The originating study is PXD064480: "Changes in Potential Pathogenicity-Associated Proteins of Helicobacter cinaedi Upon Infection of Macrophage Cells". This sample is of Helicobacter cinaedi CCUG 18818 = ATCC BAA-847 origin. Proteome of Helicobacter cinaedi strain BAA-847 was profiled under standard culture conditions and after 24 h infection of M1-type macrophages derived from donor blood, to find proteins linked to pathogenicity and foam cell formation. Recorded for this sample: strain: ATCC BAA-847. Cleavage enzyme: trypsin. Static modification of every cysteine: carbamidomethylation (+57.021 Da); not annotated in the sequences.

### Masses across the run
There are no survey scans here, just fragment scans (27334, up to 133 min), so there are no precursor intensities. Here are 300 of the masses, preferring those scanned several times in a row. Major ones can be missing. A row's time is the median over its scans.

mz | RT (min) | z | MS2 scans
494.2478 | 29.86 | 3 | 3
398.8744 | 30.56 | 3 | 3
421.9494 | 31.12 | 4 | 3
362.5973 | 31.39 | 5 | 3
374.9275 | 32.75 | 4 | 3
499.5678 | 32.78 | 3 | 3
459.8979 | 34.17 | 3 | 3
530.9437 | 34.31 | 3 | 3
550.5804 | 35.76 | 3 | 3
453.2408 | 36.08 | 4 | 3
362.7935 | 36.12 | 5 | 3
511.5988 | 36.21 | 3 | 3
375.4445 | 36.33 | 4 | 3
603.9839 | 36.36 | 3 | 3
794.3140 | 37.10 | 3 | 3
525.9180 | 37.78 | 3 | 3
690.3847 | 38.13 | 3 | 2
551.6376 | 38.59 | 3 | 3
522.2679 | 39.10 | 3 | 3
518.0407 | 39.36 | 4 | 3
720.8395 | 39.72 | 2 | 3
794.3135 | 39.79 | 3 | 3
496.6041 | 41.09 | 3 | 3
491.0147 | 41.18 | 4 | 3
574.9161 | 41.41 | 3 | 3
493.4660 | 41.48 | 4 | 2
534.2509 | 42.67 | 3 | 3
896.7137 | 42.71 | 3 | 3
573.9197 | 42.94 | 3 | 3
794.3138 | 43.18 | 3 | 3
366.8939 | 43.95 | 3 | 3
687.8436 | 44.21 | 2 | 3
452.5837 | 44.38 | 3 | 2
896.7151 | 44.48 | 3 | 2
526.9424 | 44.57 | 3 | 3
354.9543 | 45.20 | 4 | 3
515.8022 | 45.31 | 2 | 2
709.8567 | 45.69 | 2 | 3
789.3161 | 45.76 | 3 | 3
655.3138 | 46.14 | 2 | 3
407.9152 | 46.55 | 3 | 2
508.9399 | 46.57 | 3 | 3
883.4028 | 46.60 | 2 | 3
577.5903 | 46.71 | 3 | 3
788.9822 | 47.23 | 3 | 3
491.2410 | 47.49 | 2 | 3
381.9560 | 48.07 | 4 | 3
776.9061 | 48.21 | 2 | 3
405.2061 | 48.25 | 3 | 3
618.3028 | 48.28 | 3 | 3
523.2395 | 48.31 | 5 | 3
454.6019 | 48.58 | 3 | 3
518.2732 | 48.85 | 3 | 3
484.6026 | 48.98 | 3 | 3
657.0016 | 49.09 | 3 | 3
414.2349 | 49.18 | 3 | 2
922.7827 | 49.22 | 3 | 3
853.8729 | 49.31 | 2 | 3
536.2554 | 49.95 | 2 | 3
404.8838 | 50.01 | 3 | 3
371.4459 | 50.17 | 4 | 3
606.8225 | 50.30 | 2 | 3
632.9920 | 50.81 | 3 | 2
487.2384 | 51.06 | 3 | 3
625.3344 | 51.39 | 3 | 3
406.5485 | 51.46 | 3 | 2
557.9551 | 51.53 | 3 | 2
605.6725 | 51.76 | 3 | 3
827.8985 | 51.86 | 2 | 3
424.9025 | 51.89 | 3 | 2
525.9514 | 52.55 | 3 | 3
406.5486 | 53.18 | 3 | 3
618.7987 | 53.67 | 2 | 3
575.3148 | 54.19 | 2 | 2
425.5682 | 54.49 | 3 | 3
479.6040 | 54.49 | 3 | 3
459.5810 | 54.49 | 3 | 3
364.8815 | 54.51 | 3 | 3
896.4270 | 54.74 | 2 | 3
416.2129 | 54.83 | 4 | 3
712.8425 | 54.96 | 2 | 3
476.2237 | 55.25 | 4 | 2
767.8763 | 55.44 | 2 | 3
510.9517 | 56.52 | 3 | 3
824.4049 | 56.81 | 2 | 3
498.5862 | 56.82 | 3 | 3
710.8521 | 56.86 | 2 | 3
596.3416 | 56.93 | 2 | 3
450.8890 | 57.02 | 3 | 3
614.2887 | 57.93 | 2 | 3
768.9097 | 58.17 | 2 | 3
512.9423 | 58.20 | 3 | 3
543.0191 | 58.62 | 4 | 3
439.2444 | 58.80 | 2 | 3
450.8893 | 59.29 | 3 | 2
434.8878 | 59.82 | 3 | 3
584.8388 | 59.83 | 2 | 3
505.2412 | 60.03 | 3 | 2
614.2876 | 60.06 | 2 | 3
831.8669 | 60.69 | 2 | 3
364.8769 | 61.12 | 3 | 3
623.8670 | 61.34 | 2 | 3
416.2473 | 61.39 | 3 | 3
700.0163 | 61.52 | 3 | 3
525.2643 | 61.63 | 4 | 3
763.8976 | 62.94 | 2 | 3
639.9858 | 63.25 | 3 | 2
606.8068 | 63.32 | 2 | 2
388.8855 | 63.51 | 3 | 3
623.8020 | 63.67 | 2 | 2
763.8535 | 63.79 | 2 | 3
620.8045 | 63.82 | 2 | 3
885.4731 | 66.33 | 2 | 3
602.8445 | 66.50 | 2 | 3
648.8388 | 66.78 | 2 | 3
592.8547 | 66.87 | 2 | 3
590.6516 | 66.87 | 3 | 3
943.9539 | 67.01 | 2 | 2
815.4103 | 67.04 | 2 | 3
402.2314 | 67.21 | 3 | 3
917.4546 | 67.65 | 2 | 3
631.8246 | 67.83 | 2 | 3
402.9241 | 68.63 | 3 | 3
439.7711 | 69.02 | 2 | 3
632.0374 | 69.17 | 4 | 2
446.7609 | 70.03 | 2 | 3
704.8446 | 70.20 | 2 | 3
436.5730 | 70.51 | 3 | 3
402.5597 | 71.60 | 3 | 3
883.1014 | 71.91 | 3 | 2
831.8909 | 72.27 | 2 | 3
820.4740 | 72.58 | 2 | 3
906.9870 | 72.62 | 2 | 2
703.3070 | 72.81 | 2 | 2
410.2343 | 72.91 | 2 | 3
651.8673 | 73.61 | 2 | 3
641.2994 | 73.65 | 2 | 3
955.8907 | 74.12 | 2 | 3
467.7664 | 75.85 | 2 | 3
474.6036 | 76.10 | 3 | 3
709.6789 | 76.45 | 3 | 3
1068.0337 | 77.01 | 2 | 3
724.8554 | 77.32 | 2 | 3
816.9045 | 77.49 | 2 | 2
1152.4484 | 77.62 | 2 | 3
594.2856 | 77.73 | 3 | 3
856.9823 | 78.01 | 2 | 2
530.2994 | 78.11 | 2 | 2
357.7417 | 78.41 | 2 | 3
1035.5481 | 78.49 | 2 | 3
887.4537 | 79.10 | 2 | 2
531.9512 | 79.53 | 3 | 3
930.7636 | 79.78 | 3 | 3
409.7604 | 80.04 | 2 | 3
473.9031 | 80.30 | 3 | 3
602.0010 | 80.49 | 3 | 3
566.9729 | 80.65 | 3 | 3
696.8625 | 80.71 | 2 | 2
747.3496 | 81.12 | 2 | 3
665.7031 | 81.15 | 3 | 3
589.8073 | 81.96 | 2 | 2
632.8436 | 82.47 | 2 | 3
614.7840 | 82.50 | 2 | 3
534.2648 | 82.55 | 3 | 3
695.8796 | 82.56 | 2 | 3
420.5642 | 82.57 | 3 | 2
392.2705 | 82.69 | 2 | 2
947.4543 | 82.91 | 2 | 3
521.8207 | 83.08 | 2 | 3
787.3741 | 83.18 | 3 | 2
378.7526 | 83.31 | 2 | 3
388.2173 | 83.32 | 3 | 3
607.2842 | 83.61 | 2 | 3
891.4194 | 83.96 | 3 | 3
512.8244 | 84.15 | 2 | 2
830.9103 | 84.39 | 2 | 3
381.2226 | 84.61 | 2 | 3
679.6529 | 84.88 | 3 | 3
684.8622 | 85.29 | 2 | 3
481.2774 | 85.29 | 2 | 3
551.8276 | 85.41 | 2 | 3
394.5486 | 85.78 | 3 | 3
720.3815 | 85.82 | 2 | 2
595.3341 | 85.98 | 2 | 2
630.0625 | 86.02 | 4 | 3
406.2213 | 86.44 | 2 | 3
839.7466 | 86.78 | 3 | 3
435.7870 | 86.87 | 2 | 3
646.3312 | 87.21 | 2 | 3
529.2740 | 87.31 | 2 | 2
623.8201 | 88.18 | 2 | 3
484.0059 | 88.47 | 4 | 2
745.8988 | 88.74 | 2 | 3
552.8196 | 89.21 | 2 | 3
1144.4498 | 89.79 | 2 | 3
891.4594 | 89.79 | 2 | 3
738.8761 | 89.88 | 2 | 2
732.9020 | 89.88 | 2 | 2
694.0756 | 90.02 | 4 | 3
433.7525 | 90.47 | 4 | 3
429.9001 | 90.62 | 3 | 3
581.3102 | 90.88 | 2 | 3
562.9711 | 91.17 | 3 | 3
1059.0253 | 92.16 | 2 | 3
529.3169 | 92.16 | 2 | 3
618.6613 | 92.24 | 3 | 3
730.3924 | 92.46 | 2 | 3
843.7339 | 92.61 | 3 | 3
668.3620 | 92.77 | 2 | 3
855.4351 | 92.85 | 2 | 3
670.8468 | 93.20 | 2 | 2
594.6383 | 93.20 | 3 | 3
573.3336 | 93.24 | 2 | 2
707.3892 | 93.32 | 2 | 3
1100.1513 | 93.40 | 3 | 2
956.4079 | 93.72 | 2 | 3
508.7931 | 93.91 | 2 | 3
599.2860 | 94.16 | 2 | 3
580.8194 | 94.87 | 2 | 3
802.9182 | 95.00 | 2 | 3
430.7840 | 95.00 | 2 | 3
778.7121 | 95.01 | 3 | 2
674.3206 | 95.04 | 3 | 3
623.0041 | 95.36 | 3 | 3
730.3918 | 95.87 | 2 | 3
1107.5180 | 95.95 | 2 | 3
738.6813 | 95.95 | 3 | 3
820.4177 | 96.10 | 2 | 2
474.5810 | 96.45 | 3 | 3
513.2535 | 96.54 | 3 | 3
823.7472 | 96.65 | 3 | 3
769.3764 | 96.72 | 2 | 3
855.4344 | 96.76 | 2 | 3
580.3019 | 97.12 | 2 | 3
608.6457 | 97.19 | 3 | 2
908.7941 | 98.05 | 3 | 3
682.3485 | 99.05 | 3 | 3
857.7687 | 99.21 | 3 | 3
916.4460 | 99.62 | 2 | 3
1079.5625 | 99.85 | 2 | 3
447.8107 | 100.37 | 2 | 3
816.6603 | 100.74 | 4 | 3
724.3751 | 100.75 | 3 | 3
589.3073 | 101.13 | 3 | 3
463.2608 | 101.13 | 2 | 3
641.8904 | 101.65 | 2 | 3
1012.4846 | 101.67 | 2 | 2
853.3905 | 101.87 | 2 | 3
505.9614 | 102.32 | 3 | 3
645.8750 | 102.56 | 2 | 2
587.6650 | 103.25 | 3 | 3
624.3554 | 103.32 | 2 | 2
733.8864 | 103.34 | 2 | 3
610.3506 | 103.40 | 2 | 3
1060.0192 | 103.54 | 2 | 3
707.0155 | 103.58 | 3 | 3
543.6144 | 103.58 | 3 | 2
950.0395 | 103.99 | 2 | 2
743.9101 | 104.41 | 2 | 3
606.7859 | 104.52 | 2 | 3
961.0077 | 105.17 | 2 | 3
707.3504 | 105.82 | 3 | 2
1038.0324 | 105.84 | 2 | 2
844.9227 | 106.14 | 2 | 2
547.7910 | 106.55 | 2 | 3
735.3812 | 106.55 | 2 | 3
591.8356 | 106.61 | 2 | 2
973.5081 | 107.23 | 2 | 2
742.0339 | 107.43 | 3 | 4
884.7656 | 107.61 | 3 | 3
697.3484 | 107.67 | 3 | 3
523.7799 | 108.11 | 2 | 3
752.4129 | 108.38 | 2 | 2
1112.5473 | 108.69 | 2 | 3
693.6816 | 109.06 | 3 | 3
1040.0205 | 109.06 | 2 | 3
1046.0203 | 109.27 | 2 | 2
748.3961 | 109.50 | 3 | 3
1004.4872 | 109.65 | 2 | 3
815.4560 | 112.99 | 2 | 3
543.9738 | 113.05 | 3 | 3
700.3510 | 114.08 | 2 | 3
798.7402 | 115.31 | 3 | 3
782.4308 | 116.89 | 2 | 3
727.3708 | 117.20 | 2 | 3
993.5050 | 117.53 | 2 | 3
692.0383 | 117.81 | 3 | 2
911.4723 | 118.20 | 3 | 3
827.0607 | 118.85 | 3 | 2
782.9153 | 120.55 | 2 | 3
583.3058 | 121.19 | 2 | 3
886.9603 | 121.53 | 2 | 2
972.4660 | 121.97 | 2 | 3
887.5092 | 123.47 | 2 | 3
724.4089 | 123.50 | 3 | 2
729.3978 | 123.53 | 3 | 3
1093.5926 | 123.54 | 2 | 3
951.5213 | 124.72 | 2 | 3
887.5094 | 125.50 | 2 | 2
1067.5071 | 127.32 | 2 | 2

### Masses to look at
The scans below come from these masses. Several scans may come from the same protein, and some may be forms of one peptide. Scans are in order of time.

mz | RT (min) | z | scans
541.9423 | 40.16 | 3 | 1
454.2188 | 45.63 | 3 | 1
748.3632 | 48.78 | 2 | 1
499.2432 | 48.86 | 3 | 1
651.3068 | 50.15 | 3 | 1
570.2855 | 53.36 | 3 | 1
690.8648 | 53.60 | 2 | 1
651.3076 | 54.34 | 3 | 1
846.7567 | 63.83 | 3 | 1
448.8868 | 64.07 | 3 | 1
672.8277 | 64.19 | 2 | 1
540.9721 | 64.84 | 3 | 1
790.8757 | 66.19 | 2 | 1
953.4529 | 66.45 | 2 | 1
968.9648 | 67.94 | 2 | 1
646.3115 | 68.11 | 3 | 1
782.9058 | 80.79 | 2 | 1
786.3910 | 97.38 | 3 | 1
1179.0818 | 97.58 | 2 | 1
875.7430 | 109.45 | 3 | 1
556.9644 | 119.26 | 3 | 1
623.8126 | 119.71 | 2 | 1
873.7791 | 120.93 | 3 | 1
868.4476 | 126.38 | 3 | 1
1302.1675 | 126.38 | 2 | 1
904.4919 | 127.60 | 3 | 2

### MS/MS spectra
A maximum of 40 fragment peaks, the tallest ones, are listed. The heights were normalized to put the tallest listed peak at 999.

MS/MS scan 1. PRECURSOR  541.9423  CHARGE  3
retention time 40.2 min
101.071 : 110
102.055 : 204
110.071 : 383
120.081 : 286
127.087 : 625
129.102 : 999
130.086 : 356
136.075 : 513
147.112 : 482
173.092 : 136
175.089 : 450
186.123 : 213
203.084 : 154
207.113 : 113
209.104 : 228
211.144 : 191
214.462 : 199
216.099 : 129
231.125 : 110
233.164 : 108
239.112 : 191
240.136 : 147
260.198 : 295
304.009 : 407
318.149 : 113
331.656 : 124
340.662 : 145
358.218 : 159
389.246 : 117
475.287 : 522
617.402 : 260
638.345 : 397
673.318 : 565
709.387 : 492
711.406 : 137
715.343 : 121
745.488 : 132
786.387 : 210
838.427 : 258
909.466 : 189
Best candidate: KHFNSTAEAYSQIK (0.99)
Annotated peaks: 129.102: y_1-H2O | 475.287: y_4 | 136.075: imm(Y) | 709.387: y_6 | 147.112: y_1 | 638.345: y_5 | 110.071: imm(H) | 130.086: y_1-NH3 | 260.198: y_2 | 120.081: imm(F) | 838.427: y_7 | 786.387: b_7 | 102.055: imm(E) | 909.466: y_8 | 173.092: internal-TA | 216.099: internal-SQ | 715.343: b_6 | 101.071: imm(Q)

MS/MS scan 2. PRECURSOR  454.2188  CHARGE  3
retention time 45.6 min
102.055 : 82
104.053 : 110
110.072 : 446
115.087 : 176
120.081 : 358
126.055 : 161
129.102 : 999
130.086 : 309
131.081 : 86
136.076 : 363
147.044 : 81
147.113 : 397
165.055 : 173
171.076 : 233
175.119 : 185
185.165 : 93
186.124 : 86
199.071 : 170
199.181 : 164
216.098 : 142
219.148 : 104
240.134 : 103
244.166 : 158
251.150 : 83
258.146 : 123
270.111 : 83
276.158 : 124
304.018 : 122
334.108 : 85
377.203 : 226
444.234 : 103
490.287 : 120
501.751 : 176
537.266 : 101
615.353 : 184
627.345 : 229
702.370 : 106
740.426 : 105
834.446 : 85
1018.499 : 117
Best candidate: ESAADM(+15.99)IHITEK (0.99)
Annotated peaks: 129.102: y_1-H2O | 110.072: imm(H) | 147.113: y_1 | 130.086: y_1-NH3 | 627.345: y_5 | 377.203: y_3 | 501.751: y_8++ | 199.071: b_2-H2O | 276.158: y_2 | 258.146: y_2-H2O | 490.287: y_4 | 104.053: imm(M) | 740.426: y_6 | 444.234: y_7++ | 537.266: y_9++ | 334.108: internal-ADM(+15.99) | 270.111: b_3-H2O | 102.055: a_1

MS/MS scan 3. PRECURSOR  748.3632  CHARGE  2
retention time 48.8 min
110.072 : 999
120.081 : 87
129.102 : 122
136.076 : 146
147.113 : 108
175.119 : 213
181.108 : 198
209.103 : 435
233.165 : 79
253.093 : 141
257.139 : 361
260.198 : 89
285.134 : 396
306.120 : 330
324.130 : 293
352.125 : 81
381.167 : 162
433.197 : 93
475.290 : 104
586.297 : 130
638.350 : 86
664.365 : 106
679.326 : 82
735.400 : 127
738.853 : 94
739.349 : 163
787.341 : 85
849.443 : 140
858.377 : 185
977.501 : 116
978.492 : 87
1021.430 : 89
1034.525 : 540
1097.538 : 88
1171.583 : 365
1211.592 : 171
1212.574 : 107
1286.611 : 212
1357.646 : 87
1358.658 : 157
Against scan 1, the neutral mass is about 128.09 Da lighter. Recurring here: scan 1's y_1, y_2, y_4 and y_5.
Best candidate: HFNSTAEAYSQIK (0.99)
Annotated peaks: 110.072: imm(H) | 285.134: b_2 | 257.139: a_2 | 858.377: b_8 | 1211.592: y_11 | 739.349: precursor-H2O++ | 381.167: b_3-H2O | 1358.658: y_12 | 136.076: imm(Y) | 129.102: y_1-H2O | 147.113: y_1 | 475.290: y_4 | 260.198: y_2 | 1021.430: b_9 | 1097.538: y_10 | 120.081: imm(F) | 638.350: y_5 | 787.341: b_7

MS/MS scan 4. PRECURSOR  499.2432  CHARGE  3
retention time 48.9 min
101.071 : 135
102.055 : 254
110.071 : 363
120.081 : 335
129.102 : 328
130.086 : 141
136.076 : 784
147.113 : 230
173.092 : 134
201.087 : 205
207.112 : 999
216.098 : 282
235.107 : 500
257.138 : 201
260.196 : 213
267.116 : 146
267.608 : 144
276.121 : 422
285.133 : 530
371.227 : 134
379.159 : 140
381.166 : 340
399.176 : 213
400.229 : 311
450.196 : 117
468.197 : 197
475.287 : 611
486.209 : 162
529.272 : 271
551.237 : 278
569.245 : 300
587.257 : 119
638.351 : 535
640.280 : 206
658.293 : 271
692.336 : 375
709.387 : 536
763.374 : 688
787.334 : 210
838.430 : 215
Same neutral mass as scan 3, in a different charge state and at about the same time. The peaks in common include that scan's b_2, b_7, y_1, y_2, y_4 and y_5.
Best candidate: HFNSTAEAYSQIK (0.99)
Annotated peaks: 207.112: internal-AY-CO | 136.076: imm(Y) | 475.287: y_4 | 709.387: y_6 | 638.351: y_5 | 285.133: b_2 | 235.107: internal-AY | 110.071: imm(H) | 381.166: b_3-H2O | 120.081: imm(F) | 129.102: y_1-H2O | 569.245: b_5-H2O | 216.098: internal-SQ | 658.293: b_6 | 102.055: imm(E) | 147.113: y_1 | 838.430: y_7 | 399.176: b_3 | 260.196: y_2 | 787.334: b_7 | 640.280: b_6-H2O | 201.087: internal-AE | 257.138: a_2 | 468.197: b_4-H2O | 486.209: b_4 | 130.086: y_1-NH3 | 379.159: internal-YSQ | 101.071: imm(Q) | 371.227: y_3-NH3 | 173.092: internal-TA | 587.257: b_5 | 450.196: internal-FNST

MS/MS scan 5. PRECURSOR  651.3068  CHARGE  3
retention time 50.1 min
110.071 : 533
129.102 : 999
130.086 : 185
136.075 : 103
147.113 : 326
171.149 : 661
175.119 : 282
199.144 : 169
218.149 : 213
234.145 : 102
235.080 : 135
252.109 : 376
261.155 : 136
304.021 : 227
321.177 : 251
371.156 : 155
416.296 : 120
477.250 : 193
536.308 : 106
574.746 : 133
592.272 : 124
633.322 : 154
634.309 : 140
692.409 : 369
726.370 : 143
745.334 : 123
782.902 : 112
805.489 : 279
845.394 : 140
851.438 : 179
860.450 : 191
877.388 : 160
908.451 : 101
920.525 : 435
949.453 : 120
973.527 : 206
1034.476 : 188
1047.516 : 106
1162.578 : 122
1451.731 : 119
Best candidate: VVNDM(+15.99)SQKAEELDGAMAK (0.90)
Annotated peaks: 129.102: y_1-H2O | 171.149: a_2 | 147.113: y_1 | 218.149: y_2 | 477.250: y_5 | 1034.476: y_10 | 130.086: y_1-NH3 | 199.144: b_2 | 877.388: y_16++ | 845.394: y_16-CH4SO++ | 592.272: y_6 | 1162.578: y_11

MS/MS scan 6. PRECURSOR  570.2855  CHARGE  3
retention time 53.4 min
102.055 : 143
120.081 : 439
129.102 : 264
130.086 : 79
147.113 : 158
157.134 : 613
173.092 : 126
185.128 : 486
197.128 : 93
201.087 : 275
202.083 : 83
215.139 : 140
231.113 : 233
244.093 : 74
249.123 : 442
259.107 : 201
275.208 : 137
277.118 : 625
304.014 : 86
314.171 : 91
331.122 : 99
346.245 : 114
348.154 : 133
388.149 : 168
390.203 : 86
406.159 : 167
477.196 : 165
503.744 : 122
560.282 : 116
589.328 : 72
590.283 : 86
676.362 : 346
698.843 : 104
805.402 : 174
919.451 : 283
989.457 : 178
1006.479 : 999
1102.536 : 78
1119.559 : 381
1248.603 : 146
Best candidate: IAEFEISNESNEAKK (0.99)
Annotated peaks: 1006.479: y_9 | 277.118: internal-EF | 157.134: a_2 | 185.128: b_2 | 249.123: internal-EF-CO | 120.081: imm(F) | 1119.559: y_10 | 676.362: y_6 | 919.451: y_8 | 201.087: internal-AE | 129.102: y_1-H2O | 259.107: internal-EF-H2O | 989.457: y_9-NH3 | 805.402: y_7 | 388.149: internal-EFE-H2O | 406.159: internal-EFE | 477.196: internal-AEFE | 147.113: y_1 | 1248.603: y_11 | 102.055: imm(E) | 275.208: y_2 | 348.154: internal-AEF | 173.092: internal-AE-CO | 503.744: y_9++ | 560.282: y_10++ | 346.245: y_3 | 331.122: internal-SNE | 314.171: b_3 | 390.203: internal-FEI | 590.283: b_5 | 202.083: internal-SN | 130.086: y_1-NH3 | 1102.536: y_10-NH3 | 244.093: internal-NE | 589.328: y_5

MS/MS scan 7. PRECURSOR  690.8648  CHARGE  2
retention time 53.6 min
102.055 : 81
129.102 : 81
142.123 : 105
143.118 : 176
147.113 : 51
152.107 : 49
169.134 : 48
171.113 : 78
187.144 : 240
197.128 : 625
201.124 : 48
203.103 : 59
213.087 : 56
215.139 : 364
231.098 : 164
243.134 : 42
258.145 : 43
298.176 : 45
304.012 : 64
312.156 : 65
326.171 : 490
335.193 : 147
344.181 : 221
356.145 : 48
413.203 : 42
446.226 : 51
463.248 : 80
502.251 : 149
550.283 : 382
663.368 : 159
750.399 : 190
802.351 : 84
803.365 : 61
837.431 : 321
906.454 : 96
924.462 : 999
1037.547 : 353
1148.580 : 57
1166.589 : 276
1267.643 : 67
Best candidate: LTEISSSISQSTK (0.99)
Annotated peaks: 924.462: y_9 | 197.128: b_2-H2O | 326.171: b_3-H2O | 550.283: y_5 | 215.139: b_2 | 1037.547: y_10 | 837.431: y_8 | 1166.589: y_11 | 187.144: a_2 | 344.181: b_3 | 750.399: y_7 | 231.098: internal-TE | 663.368: y_6 | 335.193: y_3 | 906.454: y_9-H2O | 102.055: imm(E) | 129.102: y_1-H2O | 463.248: y_4 | 1267.643: y_12 | 203.103: internal-TE-CO | 1148.580: y_11-H2O | 213.087: internal-TE-H2O | 446.226: y_4-NH3 | 147.113: y_1 | 201.124: internal-IS | 243.134: internal-EI

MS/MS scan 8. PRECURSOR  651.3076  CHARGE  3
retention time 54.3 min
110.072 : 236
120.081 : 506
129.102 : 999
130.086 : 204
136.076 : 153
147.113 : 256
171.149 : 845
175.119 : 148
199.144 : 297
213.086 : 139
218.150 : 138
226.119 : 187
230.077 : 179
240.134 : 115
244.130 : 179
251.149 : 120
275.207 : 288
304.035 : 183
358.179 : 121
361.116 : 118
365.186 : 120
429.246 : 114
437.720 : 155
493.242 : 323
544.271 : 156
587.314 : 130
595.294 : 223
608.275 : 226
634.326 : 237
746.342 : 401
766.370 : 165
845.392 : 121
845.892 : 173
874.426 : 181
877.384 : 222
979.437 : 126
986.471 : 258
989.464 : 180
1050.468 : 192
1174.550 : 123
The same precursor as scan 5, but 4 min later. A modification may sit on another residue here, which would move the fragments between the two sites. Shared peaks include that scan's b_2, y_1, y_2 and y_16++.
Best candidate: VVNDMSQKAEELDGAM(+15.99)AK (0.90)
Annotated peaks: 129.102: y_1-H2O | 171.149: a_2 | 493.242: y_5 | 199.144: b_2 | 147.113: y_1 | 608.275: y_6 | 877.384: y_16++ | 130.086: y_1-NH3 | 1050.468: y_10 | 845.892: y_16-CH4SO++ isotope | 544.271: y_6-CH4SO | 218.150: y_2 | 979.437: y_9 | 845.392: y_16-CH4SO++ | 365.186: y_3 | 361.116: internal-NDM | 429.246: y_5-CH4SO

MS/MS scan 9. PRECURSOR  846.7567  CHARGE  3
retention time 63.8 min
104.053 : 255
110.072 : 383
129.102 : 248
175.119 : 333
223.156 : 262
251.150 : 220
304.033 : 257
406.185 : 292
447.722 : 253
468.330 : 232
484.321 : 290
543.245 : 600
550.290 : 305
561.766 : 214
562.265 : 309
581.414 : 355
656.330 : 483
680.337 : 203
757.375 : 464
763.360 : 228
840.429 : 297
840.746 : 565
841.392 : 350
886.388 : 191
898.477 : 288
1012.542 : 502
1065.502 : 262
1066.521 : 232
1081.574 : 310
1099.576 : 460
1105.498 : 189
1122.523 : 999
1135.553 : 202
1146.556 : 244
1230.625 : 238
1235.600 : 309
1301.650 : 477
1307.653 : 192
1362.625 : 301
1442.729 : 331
Best candidate: unassigned

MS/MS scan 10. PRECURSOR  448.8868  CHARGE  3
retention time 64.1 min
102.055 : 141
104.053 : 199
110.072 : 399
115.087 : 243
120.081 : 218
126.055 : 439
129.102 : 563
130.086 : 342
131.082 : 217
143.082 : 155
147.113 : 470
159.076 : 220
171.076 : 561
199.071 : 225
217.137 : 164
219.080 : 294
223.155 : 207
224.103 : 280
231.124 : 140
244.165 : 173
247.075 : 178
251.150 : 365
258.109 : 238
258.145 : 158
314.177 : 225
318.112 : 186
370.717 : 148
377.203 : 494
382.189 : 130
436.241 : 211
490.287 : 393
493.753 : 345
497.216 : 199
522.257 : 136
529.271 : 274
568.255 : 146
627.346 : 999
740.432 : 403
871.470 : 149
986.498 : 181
Relative to scan 2, the neutral mass is about 16.00 Da lighter. Recurring here: scan 2's y_1, y_3, y_4, y_5 and y_6. Shifted by that mass, divided by the ion's charge: that scan's y_7++ to 436.241, y_8++ to 493.753, y_9++ to 529.271.
Best candidate: ESAADMIHITEK (0.99)
Annotated peaks: 627.346: y_5 | 129.102: y_1-H2O | 377.203: y_3 | 147.113: y_1 | 740.432: y_6 | 110.072: imm(H) | 490.287: y_4 | 251.150: internal-IH | 493.753: y_8++ | 130.086: y_1-NH3 | 219.080: internal-DM-CO | 529.271: y_9++ | 115.087: internal-AA-CO | 258.109: internal-AAD | 199.071: b_2-H2O | 314.177: y_5++ | 159.076: internal-SA | 131.082: internal-SA-CO | 436.241: y_7++ | 223.155: internal-IH-CO | 104.053: imm(M) | 497.216: internal-DMIH | 318.112: internal-ADM | 986.498: y_8 | 247.075: internal-DM | 258.145: y_2-H2O | 143.082: internal-AA | 871.470: y_7 | 370.717: y_6++ | 102.055: a_1 | 382.189: internal-MIH

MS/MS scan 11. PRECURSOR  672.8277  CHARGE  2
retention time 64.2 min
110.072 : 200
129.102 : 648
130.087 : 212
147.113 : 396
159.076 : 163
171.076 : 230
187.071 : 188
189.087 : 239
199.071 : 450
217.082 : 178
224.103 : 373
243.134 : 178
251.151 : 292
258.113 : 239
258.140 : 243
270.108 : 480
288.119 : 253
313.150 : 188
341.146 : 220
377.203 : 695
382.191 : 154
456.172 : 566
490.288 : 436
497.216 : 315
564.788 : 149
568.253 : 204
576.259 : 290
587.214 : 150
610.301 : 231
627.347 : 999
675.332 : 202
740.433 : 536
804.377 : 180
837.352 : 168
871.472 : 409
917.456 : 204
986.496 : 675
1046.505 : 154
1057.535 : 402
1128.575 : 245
The same neutral mass as scan 10, in a different charge state and at about the same time. Recurring here: that scan's y_1, y_3, y_4, y_5, y_6, y_7 and y_8.
Best candidate: ESAADMIHITEK (0.99)
Annotated peaks: 627.347: y_5 | 377.203: y_3 | 986.496: y_8 | 129.102: y_1-H2O | 456.172: b_5-H2O | 740.433: y_6 | 270.108: b_3-H2O | 199.071: b_2-H2O | 490.288: y_4 | 871.472: y_7 | 1057.535: y_9 | 147.113: y_1 | 497.216: internal-DMIH | 251.151: internal-IH | 288.119: b_3 | 1128.575: y_10 | 189.087: a_2 | 341.146: b_4-H2O | 130.087: y_1-NH3 | 110.072: imm(H) | 187.071: internal-AD | 217.082: b_2 | 837.352: b_8-H2O | 159.076: internal-SA | 382.191: internal-MIH | 587.214: b_6-H2O | 564.788: y_10++

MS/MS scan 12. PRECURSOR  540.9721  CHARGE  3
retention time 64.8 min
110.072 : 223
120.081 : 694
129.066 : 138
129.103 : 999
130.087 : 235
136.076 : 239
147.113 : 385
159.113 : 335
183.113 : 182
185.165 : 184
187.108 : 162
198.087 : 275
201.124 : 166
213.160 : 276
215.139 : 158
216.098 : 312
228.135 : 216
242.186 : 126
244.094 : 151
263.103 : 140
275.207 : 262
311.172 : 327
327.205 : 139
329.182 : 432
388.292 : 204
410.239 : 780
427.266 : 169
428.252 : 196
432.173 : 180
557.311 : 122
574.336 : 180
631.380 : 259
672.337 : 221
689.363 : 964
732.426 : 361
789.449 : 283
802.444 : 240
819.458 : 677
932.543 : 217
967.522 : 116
Best candidate: KALNFDLSTNELKK (0.99)
Annotated peaks: 129.103: y_1-H2O | 689.363: b_6 | 120.081: imm(F) | 819.458: y_7 | 147.113: y_1 | 732.426: y_6 | 216.098: internal-TN | 198.087: internal-TN-H2O | 275.207: y_2 | 631.380: y_5 | 802.444: b_7 | 130.087: y_1-NH3 | 672.337: b_6-NH3 | 932.543: y_8 | 228.135: internal-LN | 388.292: y_3 | 183.113: b_2-NH3 | 432.173: internal-STNE | 574.336: b_5 | 427.266: b_4 | 201.124: internal-LS | 244.094: internal-NE | 263.103: internal-FD | 242.186: internal-LK | 557.311: b_5-NH3

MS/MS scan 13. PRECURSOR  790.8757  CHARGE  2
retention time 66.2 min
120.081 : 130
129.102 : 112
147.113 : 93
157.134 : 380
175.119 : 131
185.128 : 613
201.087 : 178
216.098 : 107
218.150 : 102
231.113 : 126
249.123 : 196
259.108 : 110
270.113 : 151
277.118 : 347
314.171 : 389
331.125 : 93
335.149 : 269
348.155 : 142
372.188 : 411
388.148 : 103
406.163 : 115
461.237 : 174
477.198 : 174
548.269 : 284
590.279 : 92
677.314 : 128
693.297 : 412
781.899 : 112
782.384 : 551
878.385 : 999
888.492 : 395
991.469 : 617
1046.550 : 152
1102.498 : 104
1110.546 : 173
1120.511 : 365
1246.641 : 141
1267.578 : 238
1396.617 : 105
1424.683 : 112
Compared with scan 6, this peptide measures about 128.10 Da lighter. The peaks in common include that scan's b_2, b_3, b_5 and y_1. Shifted by that mass: that scan's y_3 to 218.150 (y_2 here), y_6 to 548.269 (y_5 here), y_7 to 677.314 (y_6 here), y_9 to 878.385 (y_8 here), y_10 to 991.469 (y_9 here).
Best candidate: IAEFEISNESNEAK (0.99)
Annotated peaks: 878.385: y_8 | 991.469: y_9 | 185.128: b_2 | 314.171: b_3 | 157.134: a_2 | 1120.511: b_10 | 277.118: internal-EF | 548.269: y_5 | 1267.578: y_11 | 249.123: internal-EF-CO | 201.087: internal-AE | 461.237: b_4 | 477.198: internal-AEFE | 348.155: internal-AEF | 120.081: imm(F) | 677.314: y_6 | 406.163: internal-EFE | 129.102: y_1-H2O | 259.108: internal-EF-H2O | 1396.617: y_12 | 1102.498: b_10-H2O | 388.148: internal-EFE-H2O | 218.150: y_2 | 147.113: y_1 | 331.125: internal-SNE | 590.279: b_5

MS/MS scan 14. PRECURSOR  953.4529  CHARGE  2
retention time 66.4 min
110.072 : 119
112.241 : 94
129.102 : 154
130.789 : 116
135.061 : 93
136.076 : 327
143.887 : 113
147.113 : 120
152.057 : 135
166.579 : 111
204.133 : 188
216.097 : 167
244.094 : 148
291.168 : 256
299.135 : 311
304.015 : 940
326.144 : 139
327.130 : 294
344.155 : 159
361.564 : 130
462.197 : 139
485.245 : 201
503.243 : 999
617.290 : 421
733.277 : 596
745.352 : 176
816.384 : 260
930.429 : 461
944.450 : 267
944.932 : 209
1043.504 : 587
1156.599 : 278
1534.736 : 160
Best candidate: QSGAYNEIINAQNPDSGK (0.99)
Annotated peaks: 503.243: y_5 | 733.277: b_7-NH3 | 1043.504: y_10 | 930.429: y_9 | 617.290: y_6 | 136.076: imm(Y) | 327.130: b_4-NH3 | 1156.599: y_11 | 944.450: precursor-H2O++ | 816.384: y_8 | 291.168: y_3 | 944.932: precursor-NH3++ | 485.245: y_5-H2O | 204.133: y_2 | 745.352: y_7 | 216.097: b_2 | 344.155: b_4 | 129.102: y_1-H2O | 244.094: internal-NE | 326.144: b_4-H2O | 147.113: y_1

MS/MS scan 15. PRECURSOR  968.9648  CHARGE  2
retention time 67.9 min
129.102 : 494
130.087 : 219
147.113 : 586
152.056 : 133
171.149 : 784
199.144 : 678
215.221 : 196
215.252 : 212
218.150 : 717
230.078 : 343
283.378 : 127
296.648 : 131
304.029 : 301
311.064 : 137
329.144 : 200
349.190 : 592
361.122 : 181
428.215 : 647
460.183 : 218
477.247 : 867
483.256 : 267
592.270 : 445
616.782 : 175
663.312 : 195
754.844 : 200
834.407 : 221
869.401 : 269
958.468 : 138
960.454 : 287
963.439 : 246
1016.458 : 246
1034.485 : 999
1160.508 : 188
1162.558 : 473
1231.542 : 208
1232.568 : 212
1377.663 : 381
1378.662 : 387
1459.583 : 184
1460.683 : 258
Best candidate: VVNDMSQKAEELDGAMAK selected as M+1 (0.99)
Annotated peaks: 1034.485: y_10 | 477.247: y_5 | 171.149: a_2 | 218.150: y_2 | 199.144: b_2 | 428.215: b_4 | 349.190: y_3 | 147.113: y_1 | 129.102: y_1-H2O | 1162.558: y_11 | 592.270: y_6 | 1378.662: y_13 isotope | 1377.663: y_13 | 230.078: internal-ND | 869.401: y_16++ | 1016.458: y_10-H2O | 963.439: y_9 | 834.407: y_8 | 130.087: y_1-NH3 | 460.183: internal-VNDM | 1231.542: b_11 | 754.844: y_14++ | 329.144: internal-VND

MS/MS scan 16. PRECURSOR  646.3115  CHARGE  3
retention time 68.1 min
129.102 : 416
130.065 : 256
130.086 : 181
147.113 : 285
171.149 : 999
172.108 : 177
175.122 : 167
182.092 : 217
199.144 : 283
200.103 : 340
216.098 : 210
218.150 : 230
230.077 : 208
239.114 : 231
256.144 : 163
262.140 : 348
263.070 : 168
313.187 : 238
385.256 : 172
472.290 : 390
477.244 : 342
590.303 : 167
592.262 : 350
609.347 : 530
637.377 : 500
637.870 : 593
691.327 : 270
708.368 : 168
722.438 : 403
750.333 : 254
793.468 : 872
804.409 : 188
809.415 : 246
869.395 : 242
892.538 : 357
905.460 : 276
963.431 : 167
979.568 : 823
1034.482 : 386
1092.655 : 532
Best candidate: VVNDMSQKAEELDGAMAK selected as M+1 (0.90)
Annotated peaks: 171.149: a_2 | 129.102: y_1-H2O | 1034.482: y_10 | 477.244: y_5 | 147.113: y_1 | 199.144: b_2 | 750.333: b_14-NH3++ | 869.395: y_16++ | 313.187: b_3 | 218.150: y_2 | 130.086: y_1-NH3

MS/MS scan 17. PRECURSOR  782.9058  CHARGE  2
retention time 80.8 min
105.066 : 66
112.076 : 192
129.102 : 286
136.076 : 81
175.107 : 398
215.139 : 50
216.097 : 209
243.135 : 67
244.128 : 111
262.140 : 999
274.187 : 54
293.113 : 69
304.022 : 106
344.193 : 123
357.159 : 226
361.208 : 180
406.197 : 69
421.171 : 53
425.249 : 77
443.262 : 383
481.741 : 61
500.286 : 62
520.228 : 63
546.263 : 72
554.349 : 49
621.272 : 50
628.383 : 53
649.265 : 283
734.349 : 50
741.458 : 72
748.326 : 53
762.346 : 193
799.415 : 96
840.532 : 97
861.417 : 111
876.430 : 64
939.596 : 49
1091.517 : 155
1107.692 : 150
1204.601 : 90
Best candidate: unassigned

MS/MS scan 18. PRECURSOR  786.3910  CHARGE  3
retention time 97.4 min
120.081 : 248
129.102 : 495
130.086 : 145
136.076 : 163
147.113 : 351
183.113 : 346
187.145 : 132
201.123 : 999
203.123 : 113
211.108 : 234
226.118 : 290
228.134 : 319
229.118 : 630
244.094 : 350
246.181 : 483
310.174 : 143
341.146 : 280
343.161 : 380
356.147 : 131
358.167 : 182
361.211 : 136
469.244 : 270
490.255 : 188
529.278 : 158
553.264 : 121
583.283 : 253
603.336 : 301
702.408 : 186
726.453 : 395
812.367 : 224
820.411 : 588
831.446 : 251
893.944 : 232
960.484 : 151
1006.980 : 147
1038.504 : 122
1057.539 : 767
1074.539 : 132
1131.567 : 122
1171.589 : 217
Best candidate: EVVQDFPQDKNPEEVLEDVK (0.99)
Annotated peaks: 201.123: a_2 | 1057.539: y_9 | 229.118: b_2 | 820.411: y_14++ | 129.102: y_1-H2O | 246.181: y_2 | 343.161: internal-VQD | 147.113: y_1 | 244.094: internal-QD | 228.134: internal-VQ | 603.336: y_5 | 226.118: internal-PQ | 341.146: internal-PQD | 469.244: internal-PQDK | 583.283: internal-PQDKN | 831.446: y_7 | 120.081: imm(F) | 211.108: b_2-H2O | 893.944: y_15++ | 1171.589: y_10 | 490.255: y_4 | 702.408: y_6 | 529.278: y_9++ | 960.484: y_8 | 1006.980: y_17-NH3++ | 130.086: y_1-NH3 | 310.174: b_3-H2O | 361.211: y_3 | 356.147: internal-PEE | 553.264: b_5-H2O

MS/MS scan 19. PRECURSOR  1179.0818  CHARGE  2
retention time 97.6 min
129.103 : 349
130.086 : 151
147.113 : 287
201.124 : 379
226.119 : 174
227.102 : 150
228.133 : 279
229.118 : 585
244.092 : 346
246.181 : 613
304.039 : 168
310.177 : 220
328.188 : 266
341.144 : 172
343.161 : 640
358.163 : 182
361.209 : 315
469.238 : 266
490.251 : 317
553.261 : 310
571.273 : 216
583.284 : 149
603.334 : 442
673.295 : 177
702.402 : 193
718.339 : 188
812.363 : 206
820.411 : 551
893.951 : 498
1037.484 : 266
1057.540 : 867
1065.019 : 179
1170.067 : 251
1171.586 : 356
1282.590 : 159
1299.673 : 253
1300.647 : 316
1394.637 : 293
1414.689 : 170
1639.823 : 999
Same neutral mass as scan 18, in a different charge state and at about the same time. The peaks in common include that scan's y_3, y_4, y_5, y_6, y_9, y_10, y_14++ and y_15++.
Best candidate: EVVQDFPQDKNPEEVLEDVK (0.99)
Annotated peaks: 1639.823: y_14 | 1057.540: y_9 | 343.161: internal-VQD | 246.181: y_2 | 229.118: b_2 | 820.411: y_14++ | 893.951: y_15++ | 603.334: y_5 | 201.124: a_2 | 1171.586: y_10 | 129.103: y_1-H2O | 244.092: internal-QD | 490.251: y_4 | 361.209: y_3 | 553.261: b_5-H2O | 147.113: y_1 | 228.133: internal-VQ | 328.188: b_3 | 469.238: internal-PQDK | 1299.673: y_11 | 1170.067: precursor-H2O++ | 310.177: b_3-H2O | 571.273: b_5 | 702.402: y_6 | 718.339: b_6 | 358.163: internal-EEV | 1065.019: y_18++ | 226.119: internal-PQ | 341.144: internal-PQD | 1414.689: y_12 | 1282.590: b_11-H2O | 130.086: y_1-NH3 | 227.102: internal-PE | 583.284: internal-PQDKN

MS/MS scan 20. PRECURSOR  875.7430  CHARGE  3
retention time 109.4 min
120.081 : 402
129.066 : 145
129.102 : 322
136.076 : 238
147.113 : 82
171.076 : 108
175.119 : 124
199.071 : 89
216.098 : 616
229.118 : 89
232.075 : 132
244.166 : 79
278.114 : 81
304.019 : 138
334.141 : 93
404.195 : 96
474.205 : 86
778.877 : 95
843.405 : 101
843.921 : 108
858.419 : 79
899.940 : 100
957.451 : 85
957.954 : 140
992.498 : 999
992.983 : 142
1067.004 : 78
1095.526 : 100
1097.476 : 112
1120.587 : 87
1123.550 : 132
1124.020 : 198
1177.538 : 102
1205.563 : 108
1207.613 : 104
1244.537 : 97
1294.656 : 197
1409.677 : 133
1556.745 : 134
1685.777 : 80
Best candidate: TNYGGFADLEFDSSKPNAMQIYR selected as M+1 (0.99)
Annotated peaks: 992.498: y_8 | 216.098: b_2 | 120.081: imm(F) | 136.076: imm(Y) | 1294.656: y_11 | 992.983: y_17++ | 957.954: y_16++ isotope | 1556.745: y_13 | 1409.677: y_12 | 175.119: y_1 | 1207.613: y_10 | 843.405: y_14++ | 899.940: y_15++ | 778.877: y_13++ | 334.141: internal-FAD | 199.071: b_2-NH3 | 229.118: internal-DL | 1120.587: y_9 | 957.451: y_16++ | 278.114: internal-NY | 1685.777: y_14

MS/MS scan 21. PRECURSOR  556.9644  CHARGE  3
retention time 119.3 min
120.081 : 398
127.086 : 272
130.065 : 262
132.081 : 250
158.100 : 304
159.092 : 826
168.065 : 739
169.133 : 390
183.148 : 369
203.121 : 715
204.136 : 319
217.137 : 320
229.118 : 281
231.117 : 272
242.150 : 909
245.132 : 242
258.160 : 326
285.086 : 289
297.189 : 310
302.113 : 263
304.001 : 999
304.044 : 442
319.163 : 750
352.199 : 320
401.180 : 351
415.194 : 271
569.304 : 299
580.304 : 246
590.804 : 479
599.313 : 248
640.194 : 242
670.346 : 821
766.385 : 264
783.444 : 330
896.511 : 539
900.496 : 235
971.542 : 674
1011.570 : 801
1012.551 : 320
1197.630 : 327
Best candidate: unknown

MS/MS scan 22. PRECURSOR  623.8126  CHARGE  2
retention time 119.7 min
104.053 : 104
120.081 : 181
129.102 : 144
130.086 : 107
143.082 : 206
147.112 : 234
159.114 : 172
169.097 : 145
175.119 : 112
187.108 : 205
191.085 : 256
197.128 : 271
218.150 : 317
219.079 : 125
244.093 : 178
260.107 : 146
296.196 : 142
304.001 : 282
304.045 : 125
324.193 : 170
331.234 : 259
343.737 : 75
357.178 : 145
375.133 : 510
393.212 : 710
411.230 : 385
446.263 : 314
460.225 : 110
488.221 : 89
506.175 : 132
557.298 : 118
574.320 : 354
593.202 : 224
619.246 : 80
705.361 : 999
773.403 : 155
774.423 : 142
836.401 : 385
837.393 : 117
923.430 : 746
Best candidate: (-17.03)-QLVSMMQDIAK (0.99)
Annotated peaks: 705.361: y_6 | 923.430: y_8 | 393.212: b_4-H2O | 375.133: internal-MQD | 836.401: y_7 | 411.230: b_4 | 574.320: y_5 | 218.150: y_2 | 446.263: y_4 | 197.128: a_2 | 331.234: y_3 | 191.085: internal-SM-CO | 147.112: y_1 | 187.108: internal-VS | 244.093: internal-QD | 159.114: internal-VS-CO | 324.193: b_3 | 260.107: internal-MQ | 169.097: internal-VS-H2O | 357.178: internal-QDI | 129.102: y_1-H2O | 296.196: a_3 | 506.175: internal-MMQD | 219.079: internal-SM | 557.298: y_5-NH3 | 130.086: y_1-NH3 | 104.053: imm(M) | 488.221: internal-MQDI

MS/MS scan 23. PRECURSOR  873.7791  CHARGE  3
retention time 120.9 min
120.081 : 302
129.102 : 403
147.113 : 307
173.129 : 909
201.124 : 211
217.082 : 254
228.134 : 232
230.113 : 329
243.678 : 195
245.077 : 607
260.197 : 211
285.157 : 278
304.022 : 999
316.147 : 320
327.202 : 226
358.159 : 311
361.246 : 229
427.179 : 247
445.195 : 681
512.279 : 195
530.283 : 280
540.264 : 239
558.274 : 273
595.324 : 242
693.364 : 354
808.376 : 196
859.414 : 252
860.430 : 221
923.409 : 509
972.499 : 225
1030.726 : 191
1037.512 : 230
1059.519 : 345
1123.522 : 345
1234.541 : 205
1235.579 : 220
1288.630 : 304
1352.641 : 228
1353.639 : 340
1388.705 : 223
Best candidate: SLDEIVANVNLVTQSIDDM(+15.99)GQTIK (0.99)
Annotated peaks: 173.129: a_2 | 445.195: b_4 | 245.077: internal-DE | 923.409: y_8 | 129.102: y_1-H2O | 693.364: y_6 | 1123.522: y_10 | 1353.639: y_12 isotope | 230.113: internal-TQ | 316.147: b_3 | 358.159: internal-LDE | 147.113: y_1 | 530.283: a_5 | 285.157: internal-VAN | 558.274: b_5 | 217.082: internal-DE-CO | 859.414: y_8-CH4SO | 427.179: b_4-H2O | 540.264: b_5-H2O | 228.134: internal-NL | 1037.512: b_10-H2O | 361.246: y_3 | 1352.641: y_12 | 327.202: internal-VNL | 972.499: y_9-CH4SO | 201.124: b_2 | 260.197: y_2 | 1234.541: y_11-NH3 | 808.376: y_7

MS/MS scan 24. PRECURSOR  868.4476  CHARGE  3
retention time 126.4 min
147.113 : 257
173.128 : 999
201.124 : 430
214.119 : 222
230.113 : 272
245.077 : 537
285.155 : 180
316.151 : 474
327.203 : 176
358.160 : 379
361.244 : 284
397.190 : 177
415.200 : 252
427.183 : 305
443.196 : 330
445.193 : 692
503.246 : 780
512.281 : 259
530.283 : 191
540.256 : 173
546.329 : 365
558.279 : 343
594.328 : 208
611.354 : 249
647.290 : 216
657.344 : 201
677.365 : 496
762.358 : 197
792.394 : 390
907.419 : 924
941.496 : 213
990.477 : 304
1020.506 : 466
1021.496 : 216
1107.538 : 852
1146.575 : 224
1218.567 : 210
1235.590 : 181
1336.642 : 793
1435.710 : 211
Against scan 23, this peptide measures about 15.99 Da lighter. Recurring here: scan 23's b_2, b_3, b_4, b_5, y_1 and y_3. Shifted by that mass: scan 23's y_6 to 677.365, y_7 to 792.394, y_8 to 907.419, y_10 to 1107.538, y_12 to 1336.642.
Best candidate: SLDEIVANVNLVTQSIDDMGQTIK (0.99)
Annotated peaks: 173.128: a_2 | 907.419: y_8 | 1107.538: y_10 | 1336.642: y_12 | 445.193: b_4 | 245.077: internal-DE | 677.365: y_6 | 316.151: b_3 | 1020.506: y_9 | 201.124: b_2 | 792.394: y_7 | 358.160: internal-LDE | 546.329: y_5 | 558.279: b_5 | 427.183: b_4-H2O | 361.244: y_3 | 230.113: internal-TQ | 147.113: y_1 | 214.119: internal-NV | 941.496: b_9 | 1435.710: y_13 | 1218.567: y_11-NH3 | 657.344: b_6 | 530.283: a_5 | 1235.590: y_11 | 285.155: internal-VAN | 327.203: internal-VNL

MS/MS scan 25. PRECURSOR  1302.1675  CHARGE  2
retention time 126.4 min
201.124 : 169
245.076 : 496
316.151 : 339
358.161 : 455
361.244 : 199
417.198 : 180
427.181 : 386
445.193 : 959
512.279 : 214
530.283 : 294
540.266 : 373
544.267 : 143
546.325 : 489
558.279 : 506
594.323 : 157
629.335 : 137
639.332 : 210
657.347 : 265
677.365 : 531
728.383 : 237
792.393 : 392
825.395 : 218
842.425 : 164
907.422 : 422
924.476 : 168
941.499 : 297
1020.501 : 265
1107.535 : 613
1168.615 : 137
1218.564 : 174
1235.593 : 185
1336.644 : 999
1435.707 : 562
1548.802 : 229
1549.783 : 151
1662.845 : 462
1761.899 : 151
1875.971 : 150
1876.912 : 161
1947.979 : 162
The same neutral mass as scan 24, in a different charge state and at about the same time. Shared peaks include that scan's y_6, y_7, y_8, y_9, y_10, y_11, y_12 and y_13.
Best candidate: SLDEIVANVNLVTQSIDDMGQTIK (0.99)
Annotated peaks: 1336.644: y_12 | 445.193: b_4 | 1107.535: y_10 | 1435.707: y_13 | 677.365: y_6 | 558.279: b_5 | 245.076: internal-DE | 546.325: y_5 | 1662.845: y_15 | 358.161: internal-LDE | 907.422: y_8 | 792.393: y_7 | 427.181: b_4-H2O | 540.266: b_5-H2O | 316.151: b_3 | 941.499: b_9 | 530.283: a_5 | 1020.501: y_9 | 657.347: b_6 | 728.383: b_7 | 1548.802: y_14 | 825.395: b_8-NH3 | 639.332: b_6-H2O | 361.244: y_3 | 1235.593: y_11 | 417.198: a_4 | 1218.564: y_11-NH3 | 201.124: b_2 | 924.476: b_9-NH3 | 842.425: b_8 | 1761.899: y_16 | 1168.615: b_11

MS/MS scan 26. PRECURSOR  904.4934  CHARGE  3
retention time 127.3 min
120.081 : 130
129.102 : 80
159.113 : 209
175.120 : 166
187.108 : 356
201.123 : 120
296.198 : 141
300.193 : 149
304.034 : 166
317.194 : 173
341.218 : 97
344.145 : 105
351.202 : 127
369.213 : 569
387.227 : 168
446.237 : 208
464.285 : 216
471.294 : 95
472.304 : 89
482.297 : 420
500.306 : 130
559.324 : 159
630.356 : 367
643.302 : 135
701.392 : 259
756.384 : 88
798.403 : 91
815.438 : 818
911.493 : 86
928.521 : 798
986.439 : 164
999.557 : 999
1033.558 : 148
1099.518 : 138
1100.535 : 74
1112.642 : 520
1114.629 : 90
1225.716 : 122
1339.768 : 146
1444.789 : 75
Best candidate: SVLSIIN(+0.98)DIADQTNLLALNAAIEAAR selected as M+1 (0.70); SVLSIINDIADQ(+0.98)TNLLALNAAIEAAR selected as M+1 (0.10); other (0.20)
Annotated peaks (first sequence): 999.557: y_10 | 815.438: y_8 | 928.521: y_9 | 369.213: b_4-H2O | 1112.642: y_11 | 482.297: b_5-H2O | 630.356: y_6 | 187.108: b_2 | 701.392: y_7 | 159.113: a_2 | 446.237: y_4 | 317.194: y_3 | 387.227: b_4 | 175.120: y_1 | 559.324: y_5 | 300.193: b_3 | 1339.768: y_13 | 500.306: b_5 | 351.202: y_7++ | 1225.716: y_12 | 201.123: internal-LS | 344.145: internal-IN(+0.98)D | 341.218: internal-NLL | 798.403: y_8-NH3 | 911.493: y_9-NH3

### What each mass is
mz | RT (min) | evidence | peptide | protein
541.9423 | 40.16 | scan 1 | KHFNSTAEAYSQIK | Virulence-associated protein D (VapD) conserved region (A0ABN0BEB3)
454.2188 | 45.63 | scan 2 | ESAADM(+15.99)IHITEK | Methyl-accepting chemotaxis protein signaling domain protein (A0AAI8MP18)
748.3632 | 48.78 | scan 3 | HFNSTAEAYSQIK | Virulence-associated protein D (VapD) conserved region (A0ABN0BEB3)
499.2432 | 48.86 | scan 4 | HFNSTAEAYSQIK | Virulence-associated protein D (VapD) conserved region (A0ABN0BEB3)
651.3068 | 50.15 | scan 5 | VVNDM(+15.99)SQKAEELDGAMAK | Methyl-accepting chemotaxis protein signaling domain protein (A0AAI8MP18)
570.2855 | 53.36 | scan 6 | IAEFEISNESNEAKK | Virulence-associated protein D (VapD) conserved region (A0ABN0BEB3)
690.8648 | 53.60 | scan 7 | LTEISSSISQSTK | Methyl-accepting chemotaxis protein signaling domain protein (A0AAI8MP18)
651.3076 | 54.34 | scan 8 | VVNDMSQKAEELDGAM(+15.99)AK | Methyl-accepting chemotaxis protein signaling domain protein (A0AAI8MP18)
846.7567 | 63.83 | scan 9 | unknown | -
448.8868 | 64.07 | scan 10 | ESAADMIHITEK | Methyl-accepting chemotaxis protein signaling domain protein (A0AAI8MP18)
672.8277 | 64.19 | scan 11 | ESAADMIHITEK | Methyl-accepting chemotaxis protein signaling domain protein (A0AAI8MP18)
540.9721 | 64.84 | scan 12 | KALNFDLSTNELKK | Virulence-associated protein D (VapD) conserved region (A0ABN0BEB3)
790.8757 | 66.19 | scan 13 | IAEFEISNESNEAK | Virulence-associated protein D (VapD) conserved region (A0ABN0BEB3)
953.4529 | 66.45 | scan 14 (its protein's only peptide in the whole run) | QSGAYNEIINAQNPDSGK | flgA (rests on one peptide)
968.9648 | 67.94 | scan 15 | VVNDMSQKAEELDGAMAK selected as M+1 | Methyl-accepting chemotaxis protein signaling domain protein (A0AAI8MP18)
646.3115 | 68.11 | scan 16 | VVNDMSQKAEELDGAMAK selected as M+1 | Methyl-accepting chemotaxis protein signaling domain protein (A0AAI8MP18)
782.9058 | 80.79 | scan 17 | unknown | -
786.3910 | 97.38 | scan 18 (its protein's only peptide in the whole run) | EVVQDFPQDKNPEEVLEDVK | Outer membrane protein (A0AAI8MME0) (rests on one peptide)
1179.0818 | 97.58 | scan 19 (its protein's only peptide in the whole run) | EVVQDFPQDKNPEEVLEDVK | Outer membrane protein (A0AAI8MME0) (rests on one peptide)
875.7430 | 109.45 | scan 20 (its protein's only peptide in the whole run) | TNYGGFADLEFDSSKPNAMQIYR selected as M+1 | Outer membrane protein (A0AAI8MME0) (rests on one peptide)
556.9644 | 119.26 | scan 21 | unknown | -
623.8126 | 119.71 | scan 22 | (-17.03)-QLVSMMQDIAK | Methyl-accepting chemotaxis protein signaling domain protein (A0AAI8MP18)
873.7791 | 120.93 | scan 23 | SLDEIVANVNLVTQSIDDM(+15.99)GQTIK | Methyl-accepting chemotaxis protein signaling domain protein (A0AAI8MP18)
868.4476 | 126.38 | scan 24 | SLDEIVANVNLVTQSIDDMGQTIK | Methyl-accepting chemotaxis protein signaling domain protein (A0AAI8MP18)
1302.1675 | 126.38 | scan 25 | SLDEIVANVNLVTQSIDDMGQTIK | Methyl-accepting chemotaxis protein signaling domain protein (A0AAI8MP18)
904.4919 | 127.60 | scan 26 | SVLSIIN(+0.98)DIADQTNLLALNAAIEAAR selected as M+1 (uncertain) | Methyl-accepting chemotaxis protein signaling domain protein (A0AAI8MP18)

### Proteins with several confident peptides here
- Scans 1, 3, 4, 6, 12 and 13: 5 peptides of Virulence-associated protein D (VapD) conserved region (HCCG_02073, A0ABN0BEB3). These scans cover residues 7-33 and 103-117 of its 125 residues.
- Scans 2, 5, 7, 8, 10, 11, 15, 16, 22, 23, 24, 25 and 26: 6 peptides of Methyl-accepting chemotaxis protein signaling domain protein (HCBAA847_1831, A0AAI8MP18). These scans cover residues 364-389, 414-449, 474-497 and 512-529 of its 532 residues.
- Scans 18, 19 and 20: 2 peptides of Outer membrane protein (HCBAA847_0943, A0AAI8MME0). These scans cover residues 23-42 and 112-134 of its 226 residues.